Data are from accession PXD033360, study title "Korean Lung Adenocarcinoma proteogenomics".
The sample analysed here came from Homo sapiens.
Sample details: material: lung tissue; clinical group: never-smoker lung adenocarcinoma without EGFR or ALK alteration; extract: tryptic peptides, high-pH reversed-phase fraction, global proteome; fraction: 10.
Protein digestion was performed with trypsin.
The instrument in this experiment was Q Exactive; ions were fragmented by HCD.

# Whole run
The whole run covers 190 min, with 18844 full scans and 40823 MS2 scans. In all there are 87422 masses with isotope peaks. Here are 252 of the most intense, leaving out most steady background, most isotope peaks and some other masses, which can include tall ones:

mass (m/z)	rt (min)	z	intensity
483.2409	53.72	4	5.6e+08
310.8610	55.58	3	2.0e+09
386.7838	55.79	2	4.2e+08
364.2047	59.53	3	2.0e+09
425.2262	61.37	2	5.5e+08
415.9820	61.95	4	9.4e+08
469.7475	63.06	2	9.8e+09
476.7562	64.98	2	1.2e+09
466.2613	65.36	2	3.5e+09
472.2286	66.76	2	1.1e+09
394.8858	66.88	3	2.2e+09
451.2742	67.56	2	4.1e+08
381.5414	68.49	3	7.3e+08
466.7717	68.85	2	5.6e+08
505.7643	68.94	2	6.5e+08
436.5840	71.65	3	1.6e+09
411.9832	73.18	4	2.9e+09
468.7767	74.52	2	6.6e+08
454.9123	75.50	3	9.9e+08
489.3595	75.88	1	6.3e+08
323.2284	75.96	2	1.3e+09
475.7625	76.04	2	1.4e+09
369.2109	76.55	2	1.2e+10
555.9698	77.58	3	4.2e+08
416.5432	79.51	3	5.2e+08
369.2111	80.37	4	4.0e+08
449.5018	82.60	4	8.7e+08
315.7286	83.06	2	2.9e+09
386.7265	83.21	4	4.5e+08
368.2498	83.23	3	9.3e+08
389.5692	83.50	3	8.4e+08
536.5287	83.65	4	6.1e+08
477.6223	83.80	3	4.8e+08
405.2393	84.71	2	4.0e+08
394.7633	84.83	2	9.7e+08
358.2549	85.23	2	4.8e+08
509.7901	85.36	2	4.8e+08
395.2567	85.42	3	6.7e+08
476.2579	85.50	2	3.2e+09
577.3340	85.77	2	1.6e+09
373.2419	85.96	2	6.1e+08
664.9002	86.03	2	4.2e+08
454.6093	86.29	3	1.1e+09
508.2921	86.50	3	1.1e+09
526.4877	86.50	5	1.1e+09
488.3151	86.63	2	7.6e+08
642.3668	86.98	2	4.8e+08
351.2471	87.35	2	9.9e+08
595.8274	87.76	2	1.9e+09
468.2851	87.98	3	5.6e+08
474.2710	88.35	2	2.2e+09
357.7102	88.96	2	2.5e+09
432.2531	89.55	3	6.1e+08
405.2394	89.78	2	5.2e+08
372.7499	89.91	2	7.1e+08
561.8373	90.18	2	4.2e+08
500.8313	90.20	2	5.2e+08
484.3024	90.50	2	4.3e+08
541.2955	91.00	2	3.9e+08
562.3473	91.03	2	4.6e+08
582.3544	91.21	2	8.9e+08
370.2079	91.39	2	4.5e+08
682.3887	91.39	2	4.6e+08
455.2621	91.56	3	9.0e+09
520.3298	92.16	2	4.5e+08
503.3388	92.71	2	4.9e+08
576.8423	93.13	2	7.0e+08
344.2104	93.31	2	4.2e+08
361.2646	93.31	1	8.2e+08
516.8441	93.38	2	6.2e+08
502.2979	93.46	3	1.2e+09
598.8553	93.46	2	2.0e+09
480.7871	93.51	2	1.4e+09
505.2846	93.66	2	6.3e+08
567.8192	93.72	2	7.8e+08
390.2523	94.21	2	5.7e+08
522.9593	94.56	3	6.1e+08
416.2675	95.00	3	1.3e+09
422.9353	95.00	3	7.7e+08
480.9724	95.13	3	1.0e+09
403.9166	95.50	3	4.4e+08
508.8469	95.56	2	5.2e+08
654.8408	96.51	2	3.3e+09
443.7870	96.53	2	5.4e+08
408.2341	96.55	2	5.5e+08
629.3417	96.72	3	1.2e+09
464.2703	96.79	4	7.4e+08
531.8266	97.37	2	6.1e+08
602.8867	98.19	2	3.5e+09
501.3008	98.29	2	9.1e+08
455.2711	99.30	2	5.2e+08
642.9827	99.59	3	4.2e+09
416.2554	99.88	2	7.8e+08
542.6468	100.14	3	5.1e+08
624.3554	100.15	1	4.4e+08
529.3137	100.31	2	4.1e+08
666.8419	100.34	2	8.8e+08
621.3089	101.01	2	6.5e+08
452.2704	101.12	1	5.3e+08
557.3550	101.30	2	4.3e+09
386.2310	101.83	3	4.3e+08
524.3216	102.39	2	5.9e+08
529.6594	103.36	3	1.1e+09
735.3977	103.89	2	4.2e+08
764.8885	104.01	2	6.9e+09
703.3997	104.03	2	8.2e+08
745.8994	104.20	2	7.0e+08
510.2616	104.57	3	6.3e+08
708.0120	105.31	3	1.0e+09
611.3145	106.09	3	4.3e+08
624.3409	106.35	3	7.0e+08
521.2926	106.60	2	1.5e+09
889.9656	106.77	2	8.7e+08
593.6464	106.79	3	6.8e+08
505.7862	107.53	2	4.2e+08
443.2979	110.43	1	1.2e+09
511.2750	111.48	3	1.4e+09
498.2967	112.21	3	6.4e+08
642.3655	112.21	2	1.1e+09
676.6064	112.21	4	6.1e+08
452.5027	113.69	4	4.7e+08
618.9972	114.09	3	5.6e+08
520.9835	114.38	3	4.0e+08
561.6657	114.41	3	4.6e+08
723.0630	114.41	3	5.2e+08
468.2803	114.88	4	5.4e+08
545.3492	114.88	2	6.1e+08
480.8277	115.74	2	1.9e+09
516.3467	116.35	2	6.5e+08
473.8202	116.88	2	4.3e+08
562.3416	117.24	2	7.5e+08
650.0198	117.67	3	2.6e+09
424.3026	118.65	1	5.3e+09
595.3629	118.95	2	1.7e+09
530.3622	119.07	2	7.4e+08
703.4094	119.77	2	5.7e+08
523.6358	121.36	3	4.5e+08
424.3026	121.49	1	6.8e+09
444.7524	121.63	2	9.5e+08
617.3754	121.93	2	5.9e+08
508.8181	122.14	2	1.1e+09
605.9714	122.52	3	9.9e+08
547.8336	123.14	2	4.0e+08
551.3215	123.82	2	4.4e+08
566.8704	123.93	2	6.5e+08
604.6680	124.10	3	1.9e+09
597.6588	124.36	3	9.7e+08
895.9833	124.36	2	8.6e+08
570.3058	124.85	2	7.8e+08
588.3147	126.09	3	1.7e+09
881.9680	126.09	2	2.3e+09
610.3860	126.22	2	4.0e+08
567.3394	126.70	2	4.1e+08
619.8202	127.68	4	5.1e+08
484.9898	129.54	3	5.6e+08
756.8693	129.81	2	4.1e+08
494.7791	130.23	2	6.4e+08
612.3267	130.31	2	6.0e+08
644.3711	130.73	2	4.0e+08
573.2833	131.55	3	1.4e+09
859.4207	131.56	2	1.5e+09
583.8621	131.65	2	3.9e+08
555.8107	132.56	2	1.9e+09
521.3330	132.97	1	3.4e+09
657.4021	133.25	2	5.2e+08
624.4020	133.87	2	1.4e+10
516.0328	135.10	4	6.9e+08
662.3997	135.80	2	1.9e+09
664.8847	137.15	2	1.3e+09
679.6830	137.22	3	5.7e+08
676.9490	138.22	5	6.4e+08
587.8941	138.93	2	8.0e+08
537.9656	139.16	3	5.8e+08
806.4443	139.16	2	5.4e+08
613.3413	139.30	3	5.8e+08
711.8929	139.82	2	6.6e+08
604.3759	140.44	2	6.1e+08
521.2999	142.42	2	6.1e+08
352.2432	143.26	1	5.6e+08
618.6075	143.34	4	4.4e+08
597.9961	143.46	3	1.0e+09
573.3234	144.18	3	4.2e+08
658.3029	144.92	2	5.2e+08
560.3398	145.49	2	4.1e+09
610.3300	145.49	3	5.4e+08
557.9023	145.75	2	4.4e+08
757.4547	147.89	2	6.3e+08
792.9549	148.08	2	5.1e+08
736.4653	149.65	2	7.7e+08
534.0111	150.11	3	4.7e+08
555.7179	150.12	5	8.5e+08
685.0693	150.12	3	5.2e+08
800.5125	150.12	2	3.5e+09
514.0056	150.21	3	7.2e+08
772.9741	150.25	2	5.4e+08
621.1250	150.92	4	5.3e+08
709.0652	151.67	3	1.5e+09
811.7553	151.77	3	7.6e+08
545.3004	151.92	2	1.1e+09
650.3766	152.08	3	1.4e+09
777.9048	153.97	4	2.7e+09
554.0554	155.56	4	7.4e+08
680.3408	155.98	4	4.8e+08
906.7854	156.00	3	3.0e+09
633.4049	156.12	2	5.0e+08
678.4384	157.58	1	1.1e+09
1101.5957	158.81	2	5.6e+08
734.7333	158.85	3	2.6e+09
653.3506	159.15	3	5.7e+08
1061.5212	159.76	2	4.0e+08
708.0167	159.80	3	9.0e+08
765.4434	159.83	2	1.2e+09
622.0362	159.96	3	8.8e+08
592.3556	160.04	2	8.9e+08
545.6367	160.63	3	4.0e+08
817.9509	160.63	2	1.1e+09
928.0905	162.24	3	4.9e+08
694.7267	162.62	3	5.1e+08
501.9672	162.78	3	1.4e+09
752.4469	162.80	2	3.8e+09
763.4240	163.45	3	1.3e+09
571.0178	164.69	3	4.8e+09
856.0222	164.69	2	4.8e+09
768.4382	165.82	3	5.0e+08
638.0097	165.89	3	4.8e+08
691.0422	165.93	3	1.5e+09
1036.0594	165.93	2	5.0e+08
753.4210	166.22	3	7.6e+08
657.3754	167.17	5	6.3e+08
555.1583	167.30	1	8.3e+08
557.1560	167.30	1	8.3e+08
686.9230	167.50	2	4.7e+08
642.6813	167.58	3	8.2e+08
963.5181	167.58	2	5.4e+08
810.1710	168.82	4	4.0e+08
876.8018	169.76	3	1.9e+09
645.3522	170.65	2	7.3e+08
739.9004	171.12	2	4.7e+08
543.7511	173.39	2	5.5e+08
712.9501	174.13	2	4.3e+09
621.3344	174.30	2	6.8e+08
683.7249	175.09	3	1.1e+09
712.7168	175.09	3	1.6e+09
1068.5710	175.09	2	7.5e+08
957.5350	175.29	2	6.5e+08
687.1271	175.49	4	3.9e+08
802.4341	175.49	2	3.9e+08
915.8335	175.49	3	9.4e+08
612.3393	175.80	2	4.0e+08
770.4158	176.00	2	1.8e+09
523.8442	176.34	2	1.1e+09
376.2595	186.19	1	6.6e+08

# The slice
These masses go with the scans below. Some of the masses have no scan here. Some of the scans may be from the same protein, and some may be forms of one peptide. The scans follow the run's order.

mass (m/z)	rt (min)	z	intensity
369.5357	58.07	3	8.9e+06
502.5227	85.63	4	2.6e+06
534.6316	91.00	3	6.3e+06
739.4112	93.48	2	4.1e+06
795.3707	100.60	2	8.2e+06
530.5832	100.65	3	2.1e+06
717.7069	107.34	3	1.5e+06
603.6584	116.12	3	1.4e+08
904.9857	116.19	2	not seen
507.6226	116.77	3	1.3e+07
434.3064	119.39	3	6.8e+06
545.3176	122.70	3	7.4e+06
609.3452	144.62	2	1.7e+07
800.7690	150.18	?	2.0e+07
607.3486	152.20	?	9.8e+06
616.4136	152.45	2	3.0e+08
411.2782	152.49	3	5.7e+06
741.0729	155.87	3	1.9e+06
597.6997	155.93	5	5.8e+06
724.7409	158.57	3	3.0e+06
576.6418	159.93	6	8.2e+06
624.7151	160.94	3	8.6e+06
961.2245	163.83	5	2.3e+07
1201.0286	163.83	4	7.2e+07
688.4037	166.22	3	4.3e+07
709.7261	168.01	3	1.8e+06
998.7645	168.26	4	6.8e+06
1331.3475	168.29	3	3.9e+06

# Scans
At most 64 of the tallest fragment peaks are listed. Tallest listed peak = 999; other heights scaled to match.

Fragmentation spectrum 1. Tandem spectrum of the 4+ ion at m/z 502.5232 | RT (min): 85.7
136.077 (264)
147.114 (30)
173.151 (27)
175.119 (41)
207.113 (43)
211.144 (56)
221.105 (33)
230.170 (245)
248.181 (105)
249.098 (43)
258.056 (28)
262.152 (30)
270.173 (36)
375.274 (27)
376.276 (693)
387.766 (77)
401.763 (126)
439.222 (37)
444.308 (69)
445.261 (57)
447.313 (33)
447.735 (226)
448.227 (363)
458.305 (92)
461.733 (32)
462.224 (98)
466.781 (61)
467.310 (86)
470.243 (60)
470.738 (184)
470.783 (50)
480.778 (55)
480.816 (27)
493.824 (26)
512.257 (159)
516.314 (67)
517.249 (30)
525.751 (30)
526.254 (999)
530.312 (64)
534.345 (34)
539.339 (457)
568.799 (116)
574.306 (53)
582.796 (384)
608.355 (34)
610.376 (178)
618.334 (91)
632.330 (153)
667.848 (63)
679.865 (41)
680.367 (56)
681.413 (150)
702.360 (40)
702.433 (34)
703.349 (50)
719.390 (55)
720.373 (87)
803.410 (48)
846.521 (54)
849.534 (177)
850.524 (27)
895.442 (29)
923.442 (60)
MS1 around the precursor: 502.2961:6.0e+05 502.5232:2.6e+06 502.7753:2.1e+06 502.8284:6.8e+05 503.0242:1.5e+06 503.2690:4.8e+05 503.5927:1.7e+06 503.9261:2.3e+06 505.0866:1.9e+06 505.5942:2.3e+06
Assignment: [TMT6plex]-TNEQM[Oxidation]HQLVAAYK[TMT6plex]
Certainty: confident, 99%
Also possible: none
From: Annexin A6 (ANXA6, P08133)
Marked peaks: imm Y (136.077), cleaved tag (230.170), y2²⁺ (270.173), y1 (376.276), b2 (445.261), y2 (539.339), b3 (574.306), y3 (610.376), y4 (681.413), b4 (702.360)

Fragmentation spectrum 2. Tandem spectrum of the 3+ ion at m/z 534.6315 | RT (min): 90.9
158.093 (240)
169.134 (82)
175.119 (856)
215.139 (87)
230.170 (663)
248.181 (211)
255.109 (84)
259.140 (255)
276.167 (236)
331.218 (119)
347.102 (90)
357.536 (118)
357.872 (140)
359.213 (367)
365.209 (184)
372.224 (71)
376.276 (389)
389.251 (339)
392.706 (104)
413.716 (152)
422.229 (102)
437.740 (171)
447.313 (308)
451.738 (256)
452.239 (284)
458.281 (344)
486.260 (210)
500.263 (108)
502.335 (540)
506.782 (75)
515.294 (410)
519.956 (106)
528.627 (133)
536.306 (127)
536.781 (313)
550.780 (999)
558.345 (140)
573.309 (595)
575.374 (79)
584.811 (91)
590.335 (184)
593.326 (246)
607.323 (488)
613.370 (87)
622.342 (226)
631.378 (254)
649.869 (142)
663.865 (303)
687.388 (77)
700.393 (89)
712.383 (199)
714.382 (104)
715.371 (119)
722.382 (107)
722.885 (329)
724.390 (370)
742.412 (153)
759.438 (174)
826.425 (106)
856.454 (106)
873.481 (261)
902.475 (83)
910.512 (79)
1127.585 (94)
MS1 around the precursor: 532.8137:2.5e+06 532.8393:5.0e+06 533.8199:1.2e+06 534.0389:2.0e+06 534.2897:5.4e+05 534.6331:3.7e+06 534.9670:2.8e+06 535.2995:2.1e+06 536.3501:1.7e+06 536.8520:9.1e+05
Assignment: [TMT6plex]-EVDRNQELLTR
Certainty: confident, 99%
Also possible: none
From: Mitotic spindle assembly checkpoint protein MAD1 (MAD1L1, Q9Y6D9)
Marked peaks: y1-NH3 (158.093), y1 (175.119), internal LT (215.139), cleaved tag (230.170), y2-NH3 (259.140), y2 (276.167), a1 (331.218), b1 (359.213), b4²⁺ (365.209), y3-NH3 (372.224), y3 (389.251), b5-NH3²⁺ (413.716), b5²⁺ (422.229), b2 (458.281), b6²⁺ (486.260), y4 (502.335), y8-NH3²⁺ (506.782), y8²⁺ (515.294), prec-H2O³⁺ (528.627), b7²⁺ (550.780), b3 (573.309), b8²⁺ (607.323), y5-H2O (613.370), y10²⁺ (622.342), y5 (631.378), b9²⁺ (663.865), b4-NH3 (712.383), b10²⁺ (714.382), y6-NH3 (742.412), y6 (759.438), b5-NH3 (826.425), y7-NH3 (856.454), y7 (873.481), y9-NH3 (1127.585)

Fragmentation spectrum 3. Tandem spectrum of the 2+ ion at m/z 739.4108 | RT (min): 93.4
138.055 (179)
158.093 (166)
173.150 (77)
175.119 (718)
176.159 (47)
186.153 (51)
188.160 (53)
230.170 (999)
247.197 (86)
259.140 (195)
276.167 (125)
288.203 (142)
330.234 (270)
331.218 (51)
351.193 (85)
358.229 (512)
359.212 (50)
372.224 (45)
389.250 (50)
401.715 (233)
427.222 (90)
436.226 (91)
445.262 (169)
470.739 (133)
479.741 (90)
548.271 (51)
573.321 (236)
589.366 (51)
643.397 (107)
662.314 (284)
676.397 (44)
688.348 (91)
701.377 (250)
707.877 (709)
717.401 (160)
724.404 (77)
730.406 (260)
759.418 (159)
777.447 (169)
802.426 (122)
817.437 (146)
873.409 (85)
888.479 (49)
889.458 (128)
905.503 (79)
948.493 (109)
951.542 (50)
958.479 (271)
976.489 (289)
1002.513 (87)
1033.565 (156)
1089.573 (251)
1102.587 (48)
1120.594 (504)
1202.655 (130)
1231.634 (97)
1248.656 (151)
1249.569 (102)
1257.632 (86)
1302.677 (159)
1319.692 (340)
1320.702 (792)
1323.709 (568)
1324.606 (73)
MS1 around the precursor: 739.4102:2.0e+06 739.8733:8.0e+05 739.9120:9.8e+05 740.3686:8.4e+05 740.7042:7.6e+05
Assignment: [TMT6plex]-QSQQTSSLLTR
Certainty: confident, 99%
Also possible: none
From: Zinc finger FYVE domain-containing protein 26 (ZFYVE26, Q68DK2)
Marked peaks: y1-NH3 (158.093), y1 (175.119), cleaved tag (230.170), y2-NH3 (259.140), y2 (276.167), a1 (330.234), b1 (358.229), y3-NH3 (372.224), y3 (389.250), b2 (445.262), b3 (573.321), y5 (589.366), y6 (676.397), b4 (701.377), prec-H2O²⁺ (730.406), y7 (777.447), b5 (802.426), y8-NH3 (888.479), b6 (889.458), y8 (905.503), a7 (948.493), b7-H2O (958.479), b7 (976.489), y9 (1033.565), b8 (1089.573), y10-H2O (1102.587), y10 (1120.594), b9 (1202.655)

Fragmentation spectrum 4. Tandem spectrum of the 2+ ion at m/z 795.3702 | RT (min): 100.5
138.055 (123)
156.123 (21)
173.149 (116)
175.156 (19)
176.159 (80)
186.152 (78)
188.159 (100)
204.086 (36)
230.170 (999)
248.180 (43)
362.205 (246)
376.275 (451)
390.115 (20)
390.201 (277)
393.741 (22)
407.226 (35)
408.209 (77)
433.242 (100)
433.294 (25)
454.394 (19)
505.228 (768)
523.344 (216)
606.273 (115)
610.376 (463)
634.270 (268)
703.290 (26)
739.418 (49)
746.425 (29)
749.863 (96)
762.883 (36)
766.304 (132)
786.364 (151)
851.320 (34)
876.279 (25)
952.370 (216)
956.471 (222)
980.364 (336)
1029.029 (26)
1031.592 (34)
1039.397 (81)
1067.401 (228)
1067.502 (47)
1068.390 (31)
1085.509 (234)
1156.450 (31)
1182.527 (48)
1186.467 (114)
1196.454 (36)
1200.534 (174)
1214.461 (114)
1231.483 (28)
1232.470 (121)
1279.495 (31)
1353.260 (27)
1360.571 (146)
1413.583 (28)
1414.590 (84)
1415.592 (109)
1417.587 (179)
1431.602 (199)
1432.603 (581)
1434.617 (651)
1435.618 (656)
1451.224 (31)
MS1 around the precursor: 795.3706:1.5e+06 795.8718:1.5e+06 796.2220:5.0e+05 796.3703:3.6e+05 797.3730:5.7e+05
Assignment: [TMT6plex]-C[Carbamidomethyl]DEC[Carbamidomethyl]GESFK[TMT6plex]
Certainty: confident, 99%
Also possible: none
From: Zinc finger protein 22 (ZNF22, P17026)
Marked peaks: cleaved tag (230.170), a1 (362.205), y1 (376.275), b1 (390.201), b2 (505.228), y2 (523.344), a3 (606.273), y3 (610.376), b3 (634.270), y4 (739.418), prec-H2O²⁺ (786.364), b5 (851.320), a6 (952.370), y6 (956.471), b6 (980.364), a7 (1039.397), b7 (1067.401), y7-H2O (1067.502), y7 (1085.509), y8-H2O (1182.527), a8 (1186.467), b8-H2O (1196.454), y8 (1200.534), b8 (1214.461)

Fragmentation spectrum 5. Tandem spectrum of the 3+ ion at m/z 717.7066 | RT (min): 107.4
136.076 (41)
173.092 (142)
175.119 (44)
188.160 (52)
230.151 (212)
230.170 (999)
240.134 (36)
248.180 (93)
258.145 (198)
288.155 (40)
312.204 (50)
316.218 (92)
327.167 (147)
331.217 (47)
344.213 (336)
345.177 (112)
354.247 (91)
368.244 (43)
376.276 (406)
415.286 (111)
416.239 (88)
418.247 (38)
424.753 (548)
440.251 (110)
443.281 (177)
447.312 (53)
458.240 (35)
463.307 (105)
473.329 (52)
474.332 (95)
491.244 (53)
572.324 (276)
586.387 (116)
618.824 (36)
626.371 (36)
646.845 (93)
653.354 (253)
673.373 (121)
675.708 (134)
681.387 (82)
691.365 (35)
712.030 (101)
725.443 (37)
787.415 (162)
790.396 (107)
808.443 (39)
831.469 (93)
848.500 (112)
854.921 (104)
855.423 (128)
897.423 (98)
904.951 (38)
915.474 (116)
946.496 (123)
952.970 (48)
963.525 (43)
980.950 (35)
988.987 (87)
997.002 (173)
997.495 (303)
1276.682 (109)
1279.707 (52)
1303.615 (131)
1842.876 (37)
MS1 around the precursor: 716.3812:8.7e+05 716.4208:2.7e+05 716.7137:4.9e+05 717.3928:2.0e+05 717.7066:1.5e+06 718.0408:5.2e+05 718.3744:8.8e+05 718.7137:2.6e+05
Assignment: [TMT6plex]-NVETNQC[Carbamidomethyl]LDNMARK[TMT6plex]
Certainty: confident, 99%
Also possible: none
From: Polypeptide N-acetylgalactosaminyltransferase 1 (GALNT1, Q10472)
Marked peaks: cleaved tag (230.170), a1 (316.218), b1 (344.213), y1 (376.276), a2 (415.286), y5-NH3²⁺ (416.239), y5²⁺ (424.753), b2 (443.281), b3 (572.324), y3-NH3 (586.387), y8²⁺ (618.824), b4 (673.373), prec-NH3³⁺ (712.030), b5 (787.415), y11²⁺ (790.396), y5-NH3 (831.469), y5 (848.500), y12²⁺ (854.921), y12²⁺+i (855.423), b6 (915.474), y6-NH3 (946.496), y6 (963.525), b9 (1303.615)

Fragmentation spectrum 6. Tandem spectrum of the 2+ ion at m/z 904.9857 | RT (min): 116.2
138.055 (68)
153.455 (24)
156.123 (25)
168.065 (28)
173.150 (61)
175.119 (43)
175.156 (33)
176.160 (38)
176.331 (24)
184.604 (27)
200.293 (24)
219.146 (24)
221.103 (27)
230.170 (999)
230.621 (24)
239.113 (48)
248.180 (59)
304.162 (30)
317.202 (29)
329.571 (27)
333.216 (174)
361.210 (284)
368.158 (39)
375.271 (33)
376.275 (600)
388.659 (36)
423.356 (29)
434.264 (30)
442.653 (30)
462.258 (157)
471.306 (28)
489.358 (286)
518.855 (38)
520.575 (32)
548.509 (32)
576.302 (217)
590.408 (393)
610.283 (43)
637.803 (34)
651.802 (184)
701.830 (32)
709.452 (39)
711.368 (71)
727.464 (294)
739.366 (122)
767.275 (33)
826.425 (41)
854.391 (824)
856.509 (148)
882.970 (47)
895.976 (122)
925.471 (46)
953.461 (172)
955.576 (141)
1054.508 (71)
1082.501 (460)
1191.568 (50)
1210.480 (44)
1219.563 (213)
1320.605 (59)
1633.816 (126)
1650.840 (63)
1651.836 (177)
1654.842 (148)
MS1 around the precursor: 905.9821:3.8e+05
Assignment: [TMT6plex]-MTNYDVEHTIK[TMT6plex]
Certainty: confident, 99%
Also possible: none
From: Annexin A6 (ANXA6, P08133)
Marked peaks: internal HT-H2O (221.103), cleaved tag (230.170), internal HT (239.113), a1 (333.216), b1 (361.210), internal EHT (368.158), y1 (376.275), a2 (434.264), b2 (462.258), y2 (489.358), b3 (576.302), y3 (590.408), b8²⁺ (610.283), b9-H2O²⁺ (651.802), y4-H2O (709.452), a4 (711.368), y4 (727.464), b4 (739.366), b5 (854.391), y5 (856.509), prec-H2O²⁺ (895.976), b6 (953.461), y6 (955.576), a7 (1054.508), b7 (1082.501), a8 (1191.568), b8 (1219.563), b9 (1320.605)

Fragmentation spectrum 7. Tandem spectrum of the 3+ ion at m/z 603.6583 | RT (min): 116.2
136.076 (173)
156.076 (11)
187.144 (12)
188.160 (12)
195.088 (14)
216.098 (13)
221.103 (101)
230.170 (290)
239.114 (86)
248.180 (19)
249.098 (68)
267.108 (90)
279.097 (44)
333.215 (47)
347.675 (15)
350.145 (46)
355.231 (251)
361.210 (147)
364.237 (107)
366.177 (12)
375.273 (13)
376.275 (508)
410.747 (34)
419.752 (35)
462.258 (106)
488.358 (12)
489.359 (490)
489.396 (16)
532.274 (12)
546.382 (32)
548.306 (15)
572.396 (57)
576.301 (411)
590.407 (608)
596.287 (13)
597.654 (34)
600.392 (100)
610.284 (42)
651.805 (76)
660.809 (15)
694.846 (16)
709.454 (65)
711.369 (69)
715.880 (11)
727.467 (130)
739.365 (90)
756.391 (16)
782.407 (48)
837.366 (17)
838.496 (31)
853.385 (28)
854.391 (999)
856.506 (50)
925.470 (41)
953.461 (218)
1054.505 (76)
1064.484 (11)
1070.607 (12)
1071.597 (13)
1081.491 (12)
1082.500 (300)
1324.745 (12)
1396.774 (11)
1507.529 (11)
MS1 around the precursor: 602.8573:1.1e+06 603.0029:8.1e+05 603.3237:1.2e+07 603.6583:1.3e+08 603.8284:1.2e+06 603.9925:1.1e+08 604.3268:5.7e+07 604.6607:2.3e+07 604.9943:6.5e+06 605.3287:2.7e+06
The same neutral mass as scan 6, in a different charge state and at about the same time. Shared peaks include scan 6's b6, b7, b8²⁺, y1, y2, y3, y4 and y5.
Assignment: [TMT6plex]-MTNYDVEHTIK[TMT6plex]
Certainty: confident, 99%
Also possible: none
From: Annexin A6 (ANXA6, P08133)
Marked peaks: imm Y (136.076), internal TN (216.098), internal HT-H2O (221.103), cleaved tag (230.170), internal HT (239.114), internal EH-H2O (249.098), internal EH (267.108), internal YD (279.097), a1 (333.215), y4-H2O²⁺ (355.231), b1 (361.210), y4²⁺ (364.237), internal VEH (366.177), y1 (376.275), y5-H2O²⁺ (419.752), b2 (462.258), y2 (489.359), a3 (548.306), y3-H2O (572.396), b3 (576.301), y3 (590.407), prec-H2O³⁺ (597.654), b8²⁺ (610.284), b9-H2O²⁺ (651.805), b9²⁺ (660.809), y4-H2O (709.454), a4 (711.369), y10-H2O²⁺ (715.880), y4 (727.467), b4 (739.365), b5-NH3 (837.366), y5-H2O (838.496), b5 (854.391), y5 (856.506), a6 (925.470), b6 (953.461), a7 (1054.505), b7-H2O (1064.484), y7 (1070.607), b7 (1082.500)

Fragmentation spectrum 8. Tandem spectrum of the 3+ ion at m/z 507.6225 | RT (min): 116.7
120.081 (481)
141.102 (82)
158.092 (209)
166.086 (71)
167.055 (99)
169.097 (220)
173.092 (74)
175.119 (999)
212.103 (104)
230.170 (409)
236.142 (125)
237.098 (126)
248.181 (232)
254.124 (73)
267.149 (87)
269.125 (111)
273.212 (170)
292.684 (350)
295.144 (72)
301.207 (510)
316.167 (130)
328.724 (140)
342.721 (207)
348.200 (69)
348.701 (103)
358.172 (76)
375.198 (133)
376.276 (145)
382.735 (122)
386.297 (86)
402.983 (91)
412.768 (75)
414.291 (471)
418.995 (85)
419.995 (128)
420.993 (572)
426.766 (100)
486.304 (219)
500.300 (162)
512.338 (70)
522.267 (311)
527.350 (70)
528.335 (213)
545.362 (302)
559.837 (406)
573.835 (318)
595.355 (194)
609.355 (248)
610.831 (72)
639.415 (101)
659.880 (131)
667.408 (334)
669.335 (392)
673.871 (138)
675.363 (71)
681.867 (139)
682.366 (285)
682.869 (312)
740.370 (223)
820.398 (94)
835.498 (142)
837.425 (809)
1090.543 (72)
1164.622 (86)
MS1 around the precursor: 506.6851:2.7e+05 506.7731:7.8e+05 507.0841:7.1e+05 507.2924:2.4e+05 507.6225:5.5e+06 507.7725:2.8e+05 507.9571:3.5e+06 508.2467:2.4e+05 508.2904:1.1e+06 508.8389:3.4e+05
Assignment: [TMT6plex]-ALNRPAFFAER
Certainty: confident, 99%
Also possible: none
From: Annexin A7 (ANXA7, P20073)
Marked peaks: imm F (120.081), internal PA-CO (141.102), y1-NH3 (158.092), internal PA (169.097), y1 (175.119), cleaved tag (230.170), internal FF-CO (267.149), a1 (273.212), internal FF (295.144), b1 (301.207), internal PAF (316.167), b4²⁺ (342.721), y3-NH3 (358.172), y3 (375.198), b5-NH3²⁺ (382.735), a2 (386.297), b2 (414.291), b6²⁺ (426.766), b7²⁺ (500.300), y4 (522.267), b3 (528.335), b8²⁺ (573.835), b9²⁺ (609.355), y10²⁺ (610.831), b4-NH3 (667.408), y5 (669.335), b10²⁺ (673.871), y6 (740.370), y7-NH3 (820.398), b6-NH3 (835.498), y7 (837.425), y9-NH3 (1090.543)

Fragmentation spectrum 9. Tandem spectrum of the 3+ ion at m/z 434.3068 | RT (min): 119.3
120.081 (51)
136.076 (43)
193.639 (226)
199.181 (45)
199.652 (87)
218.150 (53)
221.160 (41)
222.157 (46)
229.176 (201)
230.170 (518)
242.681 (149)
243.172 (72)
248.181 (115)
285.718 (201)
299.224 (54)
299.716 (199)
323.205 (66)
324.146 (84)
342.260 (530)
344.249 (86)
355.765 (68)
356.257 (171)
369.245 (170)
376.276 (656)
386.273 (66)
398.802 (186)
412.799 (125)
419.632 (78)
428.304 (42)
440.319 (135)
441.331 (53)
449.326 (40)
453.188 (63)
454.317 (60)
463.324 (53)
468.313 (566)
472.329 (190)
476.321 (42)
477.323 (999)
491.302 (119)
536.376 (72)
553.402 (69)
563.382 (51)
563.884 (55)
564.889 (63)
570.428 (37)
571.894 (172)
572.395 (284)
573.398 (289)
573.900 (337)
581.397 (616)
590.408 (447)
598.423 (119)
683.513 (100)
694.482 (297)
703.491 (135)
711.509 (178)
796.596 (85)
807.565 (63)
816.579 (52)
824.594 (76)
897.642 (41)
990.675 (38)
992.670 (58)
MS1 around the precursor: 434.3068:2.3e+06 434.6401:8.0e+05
Assignment: [TMT6plex]-RVLLLTK[TMT6plex]
Certainty: confident, 99%
Also possible: none
From: Mitotic spindle assembly checkpoint protein MAD1 (MAD1L1, Q9Y6D9)
Marked peaks: b1²⁺ (193.639), cleaved tag (230.170), b2²⁺ (243.172), b3²⁺ (299.716), b4²⁺ (356.257), y1 (376.276), b1 (386.273), b5²⁺ (412.799), prec-H2O³⁺ (428.304), b6-H2O²⁺ (454.317), b6²⁺ (463.324), b2-NH3 (468.313), y2 (477.323), a3 (570.428), y3-H2O (572.395), b3-NH3 (581.397), y3 (590.408), b3 (598.423), a4 (683.513), b4-NH3 (694.482), y4 (703.491), b4 (711.509), a5 (796.596), b5-NH3 (807.565), y5 (816.579), b5 (824.594), y6-H2O (897.642)

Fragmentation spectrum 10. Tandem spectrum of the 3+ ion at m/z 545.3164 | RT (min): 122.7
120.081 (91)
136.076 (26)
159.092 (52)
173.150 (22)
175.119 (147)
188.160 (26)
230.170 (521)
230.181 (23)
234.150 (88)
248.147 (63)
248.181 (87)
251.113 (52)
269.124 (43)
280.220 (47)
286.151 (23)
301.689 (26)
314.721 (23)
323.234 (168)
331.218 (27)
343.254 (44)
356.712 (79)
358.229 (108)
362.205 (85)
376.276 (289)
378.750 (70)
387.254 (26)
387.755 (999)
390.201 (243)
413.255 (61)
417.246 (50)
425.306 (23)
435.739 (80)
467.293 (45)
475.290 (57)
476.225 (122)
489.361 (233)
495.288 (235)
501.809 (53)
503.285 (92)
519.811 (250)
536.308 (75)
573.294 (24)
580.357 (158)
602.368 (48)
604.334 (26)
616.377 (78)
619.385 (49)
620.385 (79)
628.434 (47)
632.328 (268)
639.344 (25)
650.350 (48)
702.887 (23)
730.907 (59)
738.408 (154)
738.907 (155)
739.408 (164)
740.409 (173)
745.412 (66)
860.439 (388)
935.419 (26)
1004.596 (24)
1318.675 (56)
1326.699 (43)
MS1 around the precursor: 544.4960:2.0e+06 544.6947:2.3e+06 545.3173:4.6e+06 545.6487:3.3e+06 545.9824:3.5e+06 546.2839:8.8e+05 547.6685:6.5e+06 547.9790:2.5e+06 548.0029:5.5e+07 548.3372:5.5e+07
Assignment: [TMT6plex]-C[Carbamidomethyl]IELDERLK[TMT6plex]
Certainty: confident, 99%
Also possible: none
From: COP9 signalosome complex subunit 3 (COPS3, Q9UNS2)
Marked peaks: cleaved tag (230.170), internal ER (286.151), y3-NH3²⁺ (314.721), y3²⁺ (323.234), a1 (362.205), y1 (376.276), y4-H2O²⁺ (378.750), y4²⁺ (387.755), b1 (390.201), a2 (475.290), y2 (489.361), y6²⁺ (501.809), b2 (503.285), b7²⁺ (573.294), a3 (604.334), y3-NH3 (628.434), b3 (632.328), b4 (745.412), b5 (860.439)

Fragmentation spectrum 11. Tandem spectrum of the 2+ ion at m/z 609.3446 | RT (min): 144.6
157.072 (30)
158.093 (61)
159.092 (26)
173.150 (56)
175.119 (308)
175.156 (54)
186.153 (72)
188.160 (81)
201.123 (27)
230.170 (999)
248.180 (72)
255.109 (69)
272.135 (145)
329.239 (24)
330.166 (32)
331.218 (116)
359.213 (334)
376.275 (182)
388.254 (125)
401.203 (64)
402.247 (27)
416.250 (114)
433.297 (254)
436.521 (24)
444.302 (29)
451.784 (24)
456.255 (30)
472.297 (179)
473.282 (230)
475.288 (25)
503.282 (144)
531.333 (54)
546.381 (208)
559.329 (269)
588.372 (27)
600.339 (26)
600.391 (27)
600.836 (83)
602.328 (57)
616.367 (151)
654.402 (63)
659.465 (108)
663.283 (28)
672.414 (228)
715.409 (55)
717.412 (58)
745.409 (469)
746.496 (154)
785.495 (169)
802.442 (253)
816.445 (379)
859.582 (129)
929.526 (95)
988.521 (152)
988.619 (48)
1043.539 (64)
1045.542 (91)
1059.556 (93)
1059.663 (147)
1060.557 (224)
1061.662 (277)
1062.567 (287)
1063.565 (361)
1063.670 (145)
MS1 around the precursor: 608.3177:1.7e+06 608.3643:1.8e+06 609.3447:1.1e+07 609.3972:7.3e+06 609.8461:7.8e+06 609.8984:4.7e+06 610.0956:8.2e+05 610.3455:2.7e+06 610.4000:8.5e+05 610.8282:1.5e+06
Assignment: [TMT6plex]-WSLEALNR
Certainty: confident, 99%
Also possible: none
From: Rab-like protein 3 (RABL3, Q5HYI8)
Marked peaks: y1-NH3 (158.093), imm W (159.092), y1 (175.119), cleaved tag (230.170), y2-NH3 (272.135), internal SLE (330.166), a1 (388.254), internal SLEA (401.203), y3 (402.247), b1 (416.250), y4-NH3 (456.255), y4 (473.282), a2 (475.288), b2 (503.282), a3 (588.372), prec-H2O²⁺ (600.339), prec-NH3²⁺ (600.836), y5 (602.328), b3 (616.367), y6 (715.409), a4 (717.412), b4 (745.409), y7 (802.442), b5 (816.445), b6 (929.526)

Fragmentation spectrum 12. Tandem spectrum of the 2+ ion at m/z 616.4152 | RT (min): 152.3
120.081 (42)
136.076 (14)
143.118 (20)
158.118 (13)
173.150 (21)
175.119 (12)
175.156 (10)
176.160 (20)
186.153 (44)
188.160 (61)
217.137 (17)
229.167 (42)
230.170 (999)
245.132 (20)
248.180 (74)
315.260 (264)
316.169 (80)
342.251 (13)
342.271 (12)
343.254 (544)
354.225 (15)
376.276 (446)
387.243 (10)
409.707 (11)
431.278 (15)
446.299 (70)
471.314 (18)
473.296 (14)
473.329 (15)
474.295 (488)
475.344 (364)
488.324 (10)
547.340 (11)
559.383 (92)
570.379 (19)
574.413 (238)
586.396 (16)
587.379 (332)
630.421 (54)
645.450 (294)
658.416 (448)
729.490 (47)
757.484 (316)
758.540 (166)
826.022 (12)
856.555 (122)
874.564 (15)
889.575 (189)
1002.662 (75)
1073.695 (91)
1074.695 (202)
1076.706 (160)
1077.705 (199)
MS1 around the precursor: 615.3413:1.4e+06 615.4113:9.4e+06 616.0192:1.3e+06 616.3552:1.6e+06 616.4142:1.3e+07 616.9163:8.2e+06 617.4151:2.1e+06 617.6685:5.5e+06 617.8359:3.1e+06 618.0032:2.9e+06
Assignment: [TMT6plex]-LMLAVVK[TMT6plex]
Certainty: confident, 99%
Also possible: none
From: Annexin A6 (ANXA6, P08133)
Marked peaks: internal ML-CO (217.137), cleaved tag (230.170), internal ML (245.132), a1 (315.260), internal MLA (316.169), b1 (343.254), y1 (376.276), a2 (446.299), b2 (474.295), y2 (475.344), a3 (559.383), y3 (574.413), b3 (587.379), a4 (630.421), y4 (645.450), b4 (658.416), a5 (729.490), b5 (757.484), y5 (758.540), b6 (856.555), y6 (889.575)

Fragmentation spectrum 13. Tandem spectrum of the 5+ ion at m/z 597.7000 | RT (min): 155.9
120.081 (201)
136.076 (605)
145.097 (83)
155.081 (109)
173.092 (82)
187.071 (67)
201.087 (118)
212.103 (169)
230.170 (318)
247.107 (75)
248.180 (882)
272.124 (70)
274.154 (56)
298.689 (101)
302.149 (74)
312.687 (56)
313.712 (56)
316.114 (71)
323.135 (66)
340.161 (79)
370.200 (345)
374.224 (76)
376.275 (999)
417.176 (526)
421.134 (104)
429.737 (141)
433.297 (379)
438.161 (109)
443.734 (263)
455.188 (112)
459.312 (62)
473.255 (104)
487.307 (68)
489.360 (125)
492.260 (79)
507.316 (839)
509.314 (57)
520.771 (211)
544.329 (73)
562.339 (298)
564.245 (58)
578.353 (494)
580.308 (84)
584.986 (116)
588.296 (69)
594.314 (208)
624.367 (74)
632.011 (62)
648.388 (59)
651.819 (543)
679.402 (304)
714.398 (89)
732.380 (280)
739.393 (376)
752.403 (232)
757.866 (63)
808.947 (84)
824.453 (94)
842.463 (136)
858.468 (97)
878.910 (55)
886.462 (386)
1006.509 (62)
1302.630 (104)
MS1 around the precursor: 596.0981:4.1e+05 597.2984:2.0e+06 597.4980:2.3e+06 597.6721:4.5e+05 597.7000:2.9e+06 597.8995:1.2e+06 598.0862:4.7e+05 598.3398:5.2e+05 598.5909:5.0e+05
Assignment: [TMT6plex]-GSIHDFPGFDPNQDAEALYTAMK[TMT6plex] as its M+2 isotope
Certainty: probable, 95%
Also possible: none
From: Annexin A6 (ANXA6, P08133)
Marked peaks: imm F (120.081), imm Y (136.076), internal TA-CO (145.097), internal PG (155.081), internal TA (173.092), internal DA (187.071), internal AE (201.087), internal PN (212.103), cleaved tag (230.170), internal AEA (272.124), internal FPG (302.149), b4²⁺ (312.687), internal DAE (316.114), internal PNQ (340.161), b5²⁺ (370.200), b2 (374.224), y1 (376.275), internal DFPG (417.176), b6²⁺ (443.734), internal DPNQ (455.188), a3 (459.312), b3 (487.307), b7²⁺ (492.260), y2 (507.316), b8²⁺ (520.771), y3 (578.353), b4 (624.367), b10²⁺ (651.819), y4 (679.402), b5 (739.393), y5-H2O (824.453), y5 (842.463), a6 (858.468), b14²⁺ (878.910), b6 (886.462), b10 (1302.630)

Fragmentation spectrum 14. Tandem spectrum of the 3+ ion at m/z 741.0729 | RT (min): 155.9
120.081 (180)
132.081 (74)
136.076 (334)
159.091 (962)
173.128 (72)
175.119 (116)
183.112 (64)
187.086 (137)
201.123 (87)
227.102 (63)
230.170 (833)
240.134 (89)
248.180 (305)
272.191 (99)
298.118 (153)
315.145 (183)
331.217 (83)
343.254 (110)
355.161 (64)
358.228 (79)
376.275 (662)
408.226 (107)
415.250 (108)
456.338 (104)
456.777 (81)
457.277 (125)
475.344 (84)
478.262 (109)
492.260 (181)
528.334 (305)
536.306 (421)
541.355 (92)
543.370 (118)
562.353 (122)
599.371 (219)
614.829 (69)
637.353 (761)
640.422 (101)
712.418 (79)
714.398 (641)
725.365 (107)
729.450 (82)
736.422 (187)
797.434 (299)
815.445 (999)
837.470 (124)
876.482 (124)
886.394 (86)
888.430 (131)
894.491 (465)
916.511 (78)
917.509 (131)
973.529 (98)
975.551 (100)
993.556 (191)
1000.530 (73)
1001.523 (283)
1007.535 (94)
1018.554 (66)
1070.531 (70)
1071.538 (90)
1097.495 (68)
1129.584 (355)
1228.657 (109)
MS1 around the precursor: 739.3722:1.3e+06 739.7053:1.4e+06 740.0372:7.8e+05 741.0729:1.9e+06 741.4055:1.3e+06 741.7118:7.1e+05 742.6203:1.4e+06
Assignment: [TMT6plex]-QGIADTWQVVGTVTC[Carbamidomethyl]K[TMT6plex]
Certainty: confident, 99%
Also possible: none
From: AP-5 complex subunit mu-1 (AP5M1, Q9H0R1)
Marked peaks: imm W (159.091), internal TV-CO (173.128), internal TV-H2O (183.112), internal TV (201.123), cleaved tag (230.170), internal WQ (315.145), b1 (358.228), y1 (376.275), b2 (415.250), b3 (528.334), y2 (536.306), b4 (599.371), y3 (637.353), b5 (714.398), y4 (736.422), b6-H2O (797.434), b6 (815.445), y5 (837.470), y6-H2O (876.482), y6 (894.491), a7 (973.529), y7-H2O (975.551), y7 (993.556), b7 (1001.523), b8 (1129.584), b9 (1228.657)

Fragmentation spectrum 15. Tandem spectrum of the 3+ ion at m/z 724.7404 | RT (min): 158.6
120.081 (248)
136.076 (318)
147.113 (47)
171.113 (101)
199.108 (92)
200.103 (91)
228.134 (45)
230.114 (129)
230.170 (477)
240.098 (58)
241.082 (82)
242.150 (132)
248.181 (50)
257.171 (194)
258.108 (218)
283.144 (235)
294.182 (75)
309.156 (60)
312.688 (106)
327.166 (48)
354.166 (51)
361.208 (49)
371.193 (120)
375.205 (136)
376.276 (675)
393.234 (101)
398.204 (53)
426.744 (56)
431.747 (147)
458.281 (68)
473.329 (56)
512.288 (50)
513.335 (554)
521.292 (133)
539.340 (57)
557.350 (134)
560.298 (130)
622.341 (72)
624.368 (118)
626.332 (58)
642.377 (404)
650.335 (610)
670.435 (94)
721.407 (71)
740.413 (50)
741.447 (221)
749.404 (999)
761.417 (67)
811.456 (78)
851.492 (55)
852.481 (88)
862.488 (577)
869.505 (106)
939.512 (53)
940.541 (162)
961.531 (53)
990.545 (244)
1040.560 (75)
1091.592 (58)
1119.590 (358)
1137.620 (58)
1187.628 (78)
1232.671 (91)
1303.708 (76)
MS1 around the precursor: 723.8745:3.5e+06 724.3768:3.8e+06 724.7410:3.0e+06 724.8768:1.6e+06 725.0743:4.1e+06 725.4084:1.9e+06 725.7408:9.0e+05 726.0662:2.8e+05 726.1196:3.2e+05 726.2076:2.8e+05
Assignment: [TMT6plex]-YQEVIQELAQVEHK[TMT6plex]
Certainty: confident, 99%
Also possible: none
From: Zinc finger FYVE domain-containing protein 26 (ZFYVE26, Q68DK2)
Marked peaks: imm Y (136.076), internal AQ (200.103), internal QV (228.134), internal QE-CO (230.114), cleaved tag (230.170), internal QE-H2O (240.098), internal IQ (242.150), y2²⁺ (257.171), internal QE (258.108), y3-H2O²⁺ (312.688), internal IQE (371.193), y1 (376.276), b1 (393.234), y5-NH3²⁺ (426.744), y2 (513.335), b2 (521.292), a3 (622.341), y3-H2O (624.368), y3 (642.377), b3 (650.335), a4 (721.407), y4 (741.447), b4 (749.404), y5-H2O (851.492), y5-NH3 (852.481), b5 (862.488), y5 (869.505), y6 (940.541), b6 (990.545), a7 (1091.592), b7 (1119.590), b8 (1232.671), b9 (1303.708)

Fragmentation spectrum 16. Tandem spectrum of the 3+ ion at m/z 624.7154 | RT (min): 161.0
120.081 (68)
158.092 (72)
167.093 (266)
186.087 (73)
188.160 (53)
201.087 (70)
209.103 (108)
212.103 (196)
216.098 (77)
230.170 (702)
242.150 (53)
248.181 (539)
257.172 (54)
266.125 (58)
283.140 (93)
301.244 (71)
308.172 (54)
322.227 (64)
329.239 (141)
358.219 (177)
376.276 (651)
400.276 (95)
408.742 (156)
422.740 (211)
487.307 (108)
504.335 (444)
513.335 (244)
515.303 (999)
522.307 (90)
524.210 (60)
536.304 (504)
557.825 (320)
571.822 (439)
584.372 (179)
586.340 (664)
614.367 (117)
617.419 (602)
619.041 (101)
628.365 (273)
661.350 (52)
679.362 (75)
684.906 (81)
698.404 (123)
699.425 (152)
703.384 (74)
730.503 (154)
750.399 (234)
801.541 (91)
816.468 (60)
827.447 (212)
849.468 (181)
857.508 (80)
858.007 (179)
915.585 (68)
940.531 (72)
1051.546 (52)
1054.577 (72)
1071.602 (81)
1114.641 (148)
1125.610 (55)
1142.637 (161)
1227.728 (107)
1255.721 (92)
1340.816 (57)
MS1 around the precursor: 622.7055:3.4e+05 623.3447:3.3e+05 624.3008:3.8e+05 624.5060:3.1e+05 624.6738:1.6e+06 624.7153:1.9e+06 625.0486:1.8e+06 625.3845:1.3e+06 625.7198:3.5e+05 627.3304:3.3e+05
Assignment: [TMT6plex]-TLRDEINAILQK[TMT6plex]
Certainty: confident, 99%
Also possible: none
From: Methionine synthase (MTR, Q99707)
Marked peaks: cleaved tag (230.170), b4²⁺ (358.219), y1 (376.276), b5²⁺ (422.740), y2-NH3 (487.307), y2 (504.335), b7²⁺ (536.304), b8²⁺ (571.822), y3 (617.419), prec-NH3³⁺ (619.041), b9²⁺ (628.365), b10²⁺ (684.906), b4-NH3 (698.404), y4 (730.503), y5 (801.541), b5-NH3 (827.447), y6 (915.585), b6-NH3 (940.531), b7-NH3 (1054.577), b7 (1071.602), a8 (1114.641), b8-NH3 (1125.610), b8 (1142.637), a9 (1227.728), b9 (1255.721)

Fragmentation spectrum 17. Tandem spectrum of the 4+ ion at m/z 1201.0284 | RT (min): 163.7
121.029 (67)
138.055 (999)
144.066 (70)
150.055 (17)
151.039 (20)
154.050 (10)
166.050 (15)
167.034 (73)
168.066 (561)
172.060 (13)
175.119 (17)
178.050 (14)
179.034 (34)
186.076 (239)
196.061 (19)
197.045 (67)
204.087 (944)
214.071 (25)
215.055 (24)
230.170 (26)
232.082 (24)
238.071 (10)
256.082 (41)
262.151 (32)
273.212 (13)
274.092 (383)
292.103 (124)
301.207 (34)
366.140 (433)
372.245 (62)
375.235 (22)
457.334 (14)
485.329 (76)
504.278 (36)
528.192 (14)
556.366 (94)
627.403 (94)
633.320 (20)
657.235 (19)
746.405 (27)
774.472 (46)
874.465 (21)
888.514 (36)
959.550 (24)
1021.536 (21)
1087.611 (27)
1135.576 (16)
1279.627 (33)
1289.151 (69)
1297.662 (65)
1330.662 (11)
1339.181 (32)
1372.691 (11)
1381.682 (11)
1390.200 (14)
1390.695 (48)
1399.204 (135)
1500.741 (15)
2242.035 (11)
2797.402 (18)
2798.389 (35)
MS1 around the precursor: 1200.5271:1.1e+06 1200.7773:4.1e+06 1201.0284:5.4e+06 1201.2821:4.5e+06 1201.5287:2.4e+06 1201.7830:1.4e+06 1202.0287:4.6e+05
Assignment: [TMT6plex]-AALAAFNAQNN[Glycan:HexNAc4Hex5NeuAc2]GSNFQLEEISR as its M+2 isotope
Certainty: probable, 90%
Also possible: none
From: Alpha-2-HS-glycoprotein (AHSG, P02765)
Marked peaks: HexNAc fragment (138.055), HexNAc fragment (144.066), HexNAc-2H2O (168.066), y1 (175.119), HexNAc-H2O (186.076), HexNAc (204.087), cleaved tag (230.170), y2 (262.151), a1 (273.212), NeuAc-H2O (274.092), NeuAc (292.103), b1 (301.207), HexHexNAc (366.140), b2 (372.245), y3 (375.235), a3 (457.334), b3 (485.329), y4 (504.278), Hex2HexNAc (528.192), b4 (556.366), b5 (627.403), y5 (633.320), HexHexNAcNeuAc (657.235), y6 (746.405), b6 (774.472), y7 (874.465), b7 (888.514), b8 (959.550), y8 (1021.536), b9 (1087.611), y9 (1135.576), y11 (1279.627), Y1²⁺ (1399.204), Y2²⁺ (1500.741), Y1 (2797.402), Y1+i (2798.389)

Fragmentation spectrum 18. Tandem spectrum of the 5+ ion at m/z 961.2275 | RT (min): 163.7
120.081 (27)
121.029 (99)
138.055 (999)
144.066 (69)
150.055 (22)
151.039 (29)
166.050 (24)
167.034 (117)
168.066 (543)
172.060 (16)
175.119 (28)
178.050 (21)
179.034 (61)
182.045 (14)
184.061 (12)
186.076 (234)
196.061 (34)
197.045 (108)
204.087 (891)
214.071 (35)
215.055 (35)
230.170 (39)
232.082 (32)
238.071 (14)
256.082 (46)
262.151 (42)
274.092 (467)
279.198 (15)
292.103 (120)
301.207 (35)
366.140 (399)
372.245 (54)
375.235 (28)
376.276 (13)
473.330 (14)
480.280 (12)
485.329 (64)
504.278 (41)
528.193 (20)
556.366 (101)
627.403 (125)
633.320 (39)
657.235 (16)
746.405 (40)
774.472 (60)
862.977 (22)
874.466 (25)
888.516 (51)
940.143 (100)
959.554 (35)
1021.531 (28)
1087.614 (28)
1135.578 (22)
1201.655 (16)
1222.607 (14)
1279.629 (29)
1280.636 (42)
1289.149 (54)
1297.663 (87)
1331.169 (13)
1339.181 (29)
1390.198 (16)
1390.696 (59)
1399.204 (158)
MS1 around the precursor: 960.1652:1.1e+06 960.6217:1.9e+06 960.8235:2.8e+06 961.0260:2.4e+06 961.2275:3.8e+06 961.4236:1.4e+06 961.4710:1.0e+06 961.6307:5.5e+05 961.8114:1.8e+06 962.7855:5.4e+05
Assignment: unassigned

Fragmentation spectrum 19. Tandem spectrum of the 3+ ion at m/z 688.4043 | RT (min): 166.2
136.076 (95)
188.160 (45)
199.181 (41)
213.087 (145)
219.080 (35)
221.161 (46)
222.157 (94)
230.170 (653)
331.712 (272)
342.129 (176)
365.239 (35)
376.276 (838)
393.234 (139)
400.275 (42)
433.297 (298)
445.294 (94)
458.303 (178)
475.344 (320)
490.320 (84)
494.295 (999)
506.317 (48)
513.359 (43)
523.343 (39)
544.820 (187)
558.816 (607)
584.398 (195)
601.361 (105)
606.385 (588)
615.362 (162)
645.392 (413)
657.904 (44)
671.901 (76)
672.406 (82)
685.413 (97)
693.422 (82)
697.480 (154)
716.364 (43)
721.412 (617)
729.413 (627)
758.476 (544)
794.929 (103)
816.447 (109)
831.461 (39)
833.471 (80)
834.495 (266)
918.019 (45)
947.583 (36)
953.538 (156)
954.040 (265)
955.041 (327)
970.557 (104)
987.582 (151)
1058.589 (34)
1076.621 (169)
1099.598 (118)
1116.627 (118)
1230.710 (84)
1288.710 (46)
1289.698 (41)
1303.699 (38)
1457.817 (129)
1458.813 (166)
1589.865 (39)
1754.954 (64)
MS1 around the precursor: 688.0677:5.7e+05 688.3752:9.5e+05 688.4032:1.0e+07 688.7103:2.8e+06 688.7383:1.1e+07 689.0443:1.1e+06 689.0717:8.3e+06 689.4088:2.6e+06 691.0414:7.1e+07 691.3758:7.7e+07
Assignment: [TMT6plex]-YLRIPDEIIDMVK[TMT6plex]
Certainty: confident, 99%
Also possible: none
From: U6 snRNA-associated Sm-like protein LSm4 (LSM4, Q9Y4Z0)
Marked peaks: imm Y (136.076), internal PD (213.087), cleaved tag (230.170), b3²⁺ (331.712), internal PDE (342.129), a1 (365.239), y1 (376.276), b1 (393.234), y2 (475.344), b6²⁺ (494.295), b2 (506.317), b7²⁺ (558.816), y3 (606.385), b8²⁺ (615.362), b3-NH3 (645.392), b9²⁺ (671.901), b9²⁺+i (672.406), y4 (721.412), b10²⁺ (729.413), b4-NH3 (758.476), b11²⁺ (794.929), y5 (834.495), y6 (947.583), b6-NH3 (970.557), b6 (987.582), y7 (1076.621), b7-NH3 (1099.598), b7 (1116.627), y9 (1288.710), b10 (1457.817), b10+i (1458.813)

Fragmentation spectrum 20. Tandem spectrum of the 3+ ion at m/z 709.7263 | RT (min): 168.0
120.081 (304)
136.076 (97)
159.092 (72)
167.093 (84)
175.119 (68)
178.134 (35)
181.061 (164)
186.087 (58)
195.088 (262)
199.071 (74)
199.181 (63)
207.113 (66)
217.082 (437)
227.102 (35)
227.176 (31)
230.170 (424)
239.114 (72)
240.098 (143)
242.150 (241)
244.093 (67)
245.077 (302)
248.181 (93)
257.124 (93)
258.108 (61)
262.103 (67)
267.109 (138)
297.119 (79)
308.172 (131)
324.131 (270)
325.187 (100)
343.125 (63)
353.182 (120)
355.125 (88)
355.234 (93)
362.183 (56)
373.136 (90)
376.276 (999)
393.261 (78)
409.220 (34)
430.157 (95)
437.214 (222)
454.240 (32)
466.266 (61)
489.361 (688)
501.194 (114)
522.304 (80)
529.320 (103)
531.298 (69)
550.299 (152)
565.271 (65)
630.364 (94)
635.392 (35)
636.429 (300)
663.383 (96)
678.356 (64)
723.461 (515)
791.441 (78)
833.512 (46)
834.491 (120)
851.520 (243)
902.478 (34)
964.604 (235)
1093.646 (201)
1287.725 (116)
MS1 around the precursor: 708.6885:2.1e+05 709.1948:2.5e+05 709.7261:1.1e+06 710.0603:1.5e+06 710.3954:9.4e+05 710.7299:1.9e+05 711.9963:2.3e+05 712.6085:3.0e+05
Assignment: DEQGALLLGHELQSFLK[TMT6plex]
Certainty: confident, 99%
Also possible: none
From: HMG domain-containing protein 4 (HMGXB4, Q9UGU5)
Marked peaks: imm F (120.081), internal GH-CO (167.093), internal QG (186.087), internal GH (195.088), internal LL-CO (199.181), a2 (217.082), internal LL (227.176), cleaved tag (230.170), internal HE-CO (239.114), internal EQ-H2O (240.098), internal LQ (242.150), b2 (245.077), internal QGA (257.124), internal EQ (258.108), internal HE (267.109), internal LGH (308.172), internal GHE (324.131), b3-H2O (355.125), internal GALL (355.234), b3 (373.136), y1 (376.276), b4 (430.157), internal LGHE (437.214), y2 (489.361), b5 (501.194), y3 (636.429), y4 (723.461), y5-H2O (833.512), y5-NH3 (834.491), y5 (851.520), y6 (964.604), y7 (1093.646), y9 (1287.725)

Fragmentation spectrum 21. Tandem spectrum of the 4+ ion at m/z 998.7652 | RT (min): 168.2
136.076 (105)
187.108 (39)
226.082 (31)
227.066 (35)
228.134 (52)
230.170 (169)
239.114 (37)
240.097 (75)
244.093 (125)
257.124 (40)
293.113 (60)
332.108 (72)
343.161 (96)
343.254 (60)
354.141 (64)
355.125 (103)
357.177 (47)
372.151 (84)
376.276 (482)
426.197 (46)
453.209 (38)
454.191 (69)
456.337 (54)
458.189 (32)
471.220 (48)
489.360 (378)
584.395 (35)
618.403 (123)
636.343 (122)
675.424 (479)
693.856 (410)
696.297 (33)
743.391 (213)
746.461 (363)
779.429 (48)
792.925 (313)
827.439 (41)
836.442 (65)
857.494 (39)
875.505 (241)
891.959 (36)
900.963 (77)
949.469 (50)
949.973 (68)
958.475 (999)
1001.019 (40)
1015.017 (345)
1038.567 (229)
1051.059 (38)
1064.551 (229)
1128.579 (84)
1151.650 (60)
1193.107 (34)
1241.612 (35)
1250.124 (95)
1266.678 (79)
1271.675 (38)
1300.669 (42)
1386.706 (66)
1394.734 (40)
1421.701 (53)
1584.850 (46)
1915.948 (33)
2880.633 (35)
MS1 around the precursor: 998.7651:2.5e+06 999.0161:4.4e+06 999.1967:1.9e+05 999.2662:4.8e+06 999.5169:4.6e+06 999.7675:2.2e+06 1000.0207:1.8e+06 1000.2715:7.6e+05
Assignment: [TMT6plex]-LLQGTREEDDVVSEDLVQQDVQDLYEAGELK[TMT6plex]
Certainty: confident, 99%
Also possible: none
From: Annexin A6 (ANXA6, P08133)
Marked peaks: imm Y (136.076), internal VS (187.108), internal VQ (228.134), cleaved tag (230.170), internal QD (244.093), internal QQ (257.124), internal YE (293.113), internal SED (332.108), internal QDV (343.161), b1 (343.254), internal QDL (357.177), internal QQD (372.151), y1 (376.276), b2 (456.337), internal DVQD (458.189), internal VQQD (471.220), y2 (489.360), b3 (584.395), y3 (618.403), b9²⁺ (636.343), y4 (675.424), b10²⁺ (693.856), b11²⁺ (743.391), y5 (746.461), b12²⁺ (792.925), b13-H2O²⁺ (827.439), b13²⁺ (836.442), y6-H2O (857.494), y6 (875.505), b14-H2O²⁺ (891.959), b14²⁺ (900.963), b15-H2O²⁺ (949.469), b15-H2O²⁺+i (949.973), b15²⁺ (958.475), b16²⁺ (1015.017), y7 (1038.567), b17²⁺ (1064.551), b18²⁺ (1128.579), y8 (1151.650), b20-NH3²⁺ (1241.612), b20²⁺ (1250.124), y9 (1266.678), b9 (1271.675), b10 (1386.706), y10 (1394.734), b12 (1584.850), b15 (1915.948)

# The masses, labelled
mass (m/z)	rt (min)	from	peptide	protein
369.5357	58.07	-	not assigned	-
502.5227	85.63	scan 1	[TMT6plex]-TNEQM[Oxidation]HQLVAAYK[TMT6plex]	ANXA6
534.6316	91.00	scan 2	[TMT6plex]-EVDRNQELLTR	MAD1L1
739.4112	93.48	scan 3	[TMT6plex]-QSQQTSSLLTR	ZFYVE26
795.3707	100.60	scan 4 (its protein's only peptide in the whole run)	[TMT6plex]-C[Carbamidomethyl]DEC[Carbamidomethyl]GESFK[TMT6plex]	ZNF22 (rests on one peptide)
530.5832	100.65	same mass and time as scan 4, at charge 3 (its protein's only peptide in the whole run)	[TMT6plex]-C[Carbamidomethyl]DEC[Carbamidomethyl]GESFK[TMT6plex]	ZNF22 (rests on one peptide)
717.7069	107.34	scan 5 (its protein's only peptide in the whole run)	[TMT6plex]-NVETNQC[Carbamidomethyl]LDNMARK[TMT6plex]	GALNT1 (rests on one peptide)
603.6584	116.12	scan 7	[TMT6plex]-MTNYDVEHTIK[TMT6plex]	ANXA6
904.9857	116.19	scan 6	[TMT6plex]-MTNYDVEHTIK[TMT6plex]	ANXA6
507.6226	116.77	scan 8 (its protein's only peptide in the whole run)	[TMT6plex]-ALNRPAFFAER	ANXA7 (rests on one peptide)
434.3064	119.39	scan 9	[TMT6plex]-RVLLLTK[TMT6plex]	MAD1L1
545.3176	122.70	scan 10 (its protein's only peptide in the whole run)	[TMT6plex]-C[Carbamidomethyl]IELDERLK[TMT6plex]	COPS3 (rests on one peptide)
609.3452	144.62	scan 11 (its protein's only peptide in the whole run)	[TMT6plex]-WSLEALNR	RABL3 (rests on one peptide)
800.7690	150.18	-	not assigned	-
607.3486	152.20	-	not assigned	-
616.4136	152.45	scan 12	[TMT6plex]-LMLAVVK[TMT6plex]	ANXA6
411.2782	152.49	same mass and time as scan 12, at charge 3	[TMT6plex]-LMLAVVK[TMT6plex]	ANXA6
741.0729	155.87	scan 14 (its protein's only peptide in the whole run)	[TMT6plex]-QGIADTWQVVGTVTC[Carbamidomethyl]K[TMT6plex]	AP5M1 (rests on one peptide)
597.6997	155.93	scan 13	[TMT6plex]-GSIHDFPGFDPNQDAEALYTAMK[TMT6plex] as its M+2 isotope	ANXA6
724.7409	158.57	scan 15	[TMT6plex]-YQEVIQELAQVEHK[TMT6plex]	ZFYVE26
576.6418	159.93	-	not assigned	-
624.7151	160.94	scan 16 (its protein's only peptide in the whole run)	[TMT6plex]-TLRDEINAILQK[TMT6plex]	MTR (rests on one peptide)
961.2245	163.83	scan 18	not assigned	-
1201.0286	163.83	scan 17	[TMT6plex]-AALAAFNAQNN[Glycan:HexNAc4Hex5NeuAc2]GSNFQLEEISR as its M+2 isotope	AHSG
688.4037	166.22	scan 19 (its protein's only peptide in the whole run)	[TMT6plex]-YLRIPDEIIDMVK[TMT6plex]	LSM4 (rests on one peptide)
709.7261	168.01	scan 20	DEQGALLLGHELQSFLK[TMT6plex]	HMGXB4
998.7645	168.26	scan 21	[TMT6plex]-LLQGTREEDDVVSEDLVQQDVQDLYEAGELK[TMT6plex]	ANXA6
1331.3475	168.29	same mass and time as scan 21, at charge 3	[TMT6plex]-LLQGTREEDDVVSEDLVQQDVQDLYEAGELK[TMT6plex]	ANXA6

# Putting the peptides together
- Scans 1, 6, 7, 12, 13 and 21: 5 peptides of Annexin A6 (ANXA6, P08133). These scans cover residues 12-34, 123-135, 161-191, 241-247 and 569-579 of its 673 residues.
- Scans 2 and 9: 2 peptides of Mitotic spindle assembly checkpoint protein MAD1 (MAD1L1, Q9Y6D9). These scans cover residues 99-109 and 400-406 of its 718 residues.
- Scans 3 and 15: 2 peptides of Zinc finger FYVE domain-containing protein 26 (ZFYVE26, Q68DK2). These scans cover residues 873-886 and 1242-1252 of its 2539 residues.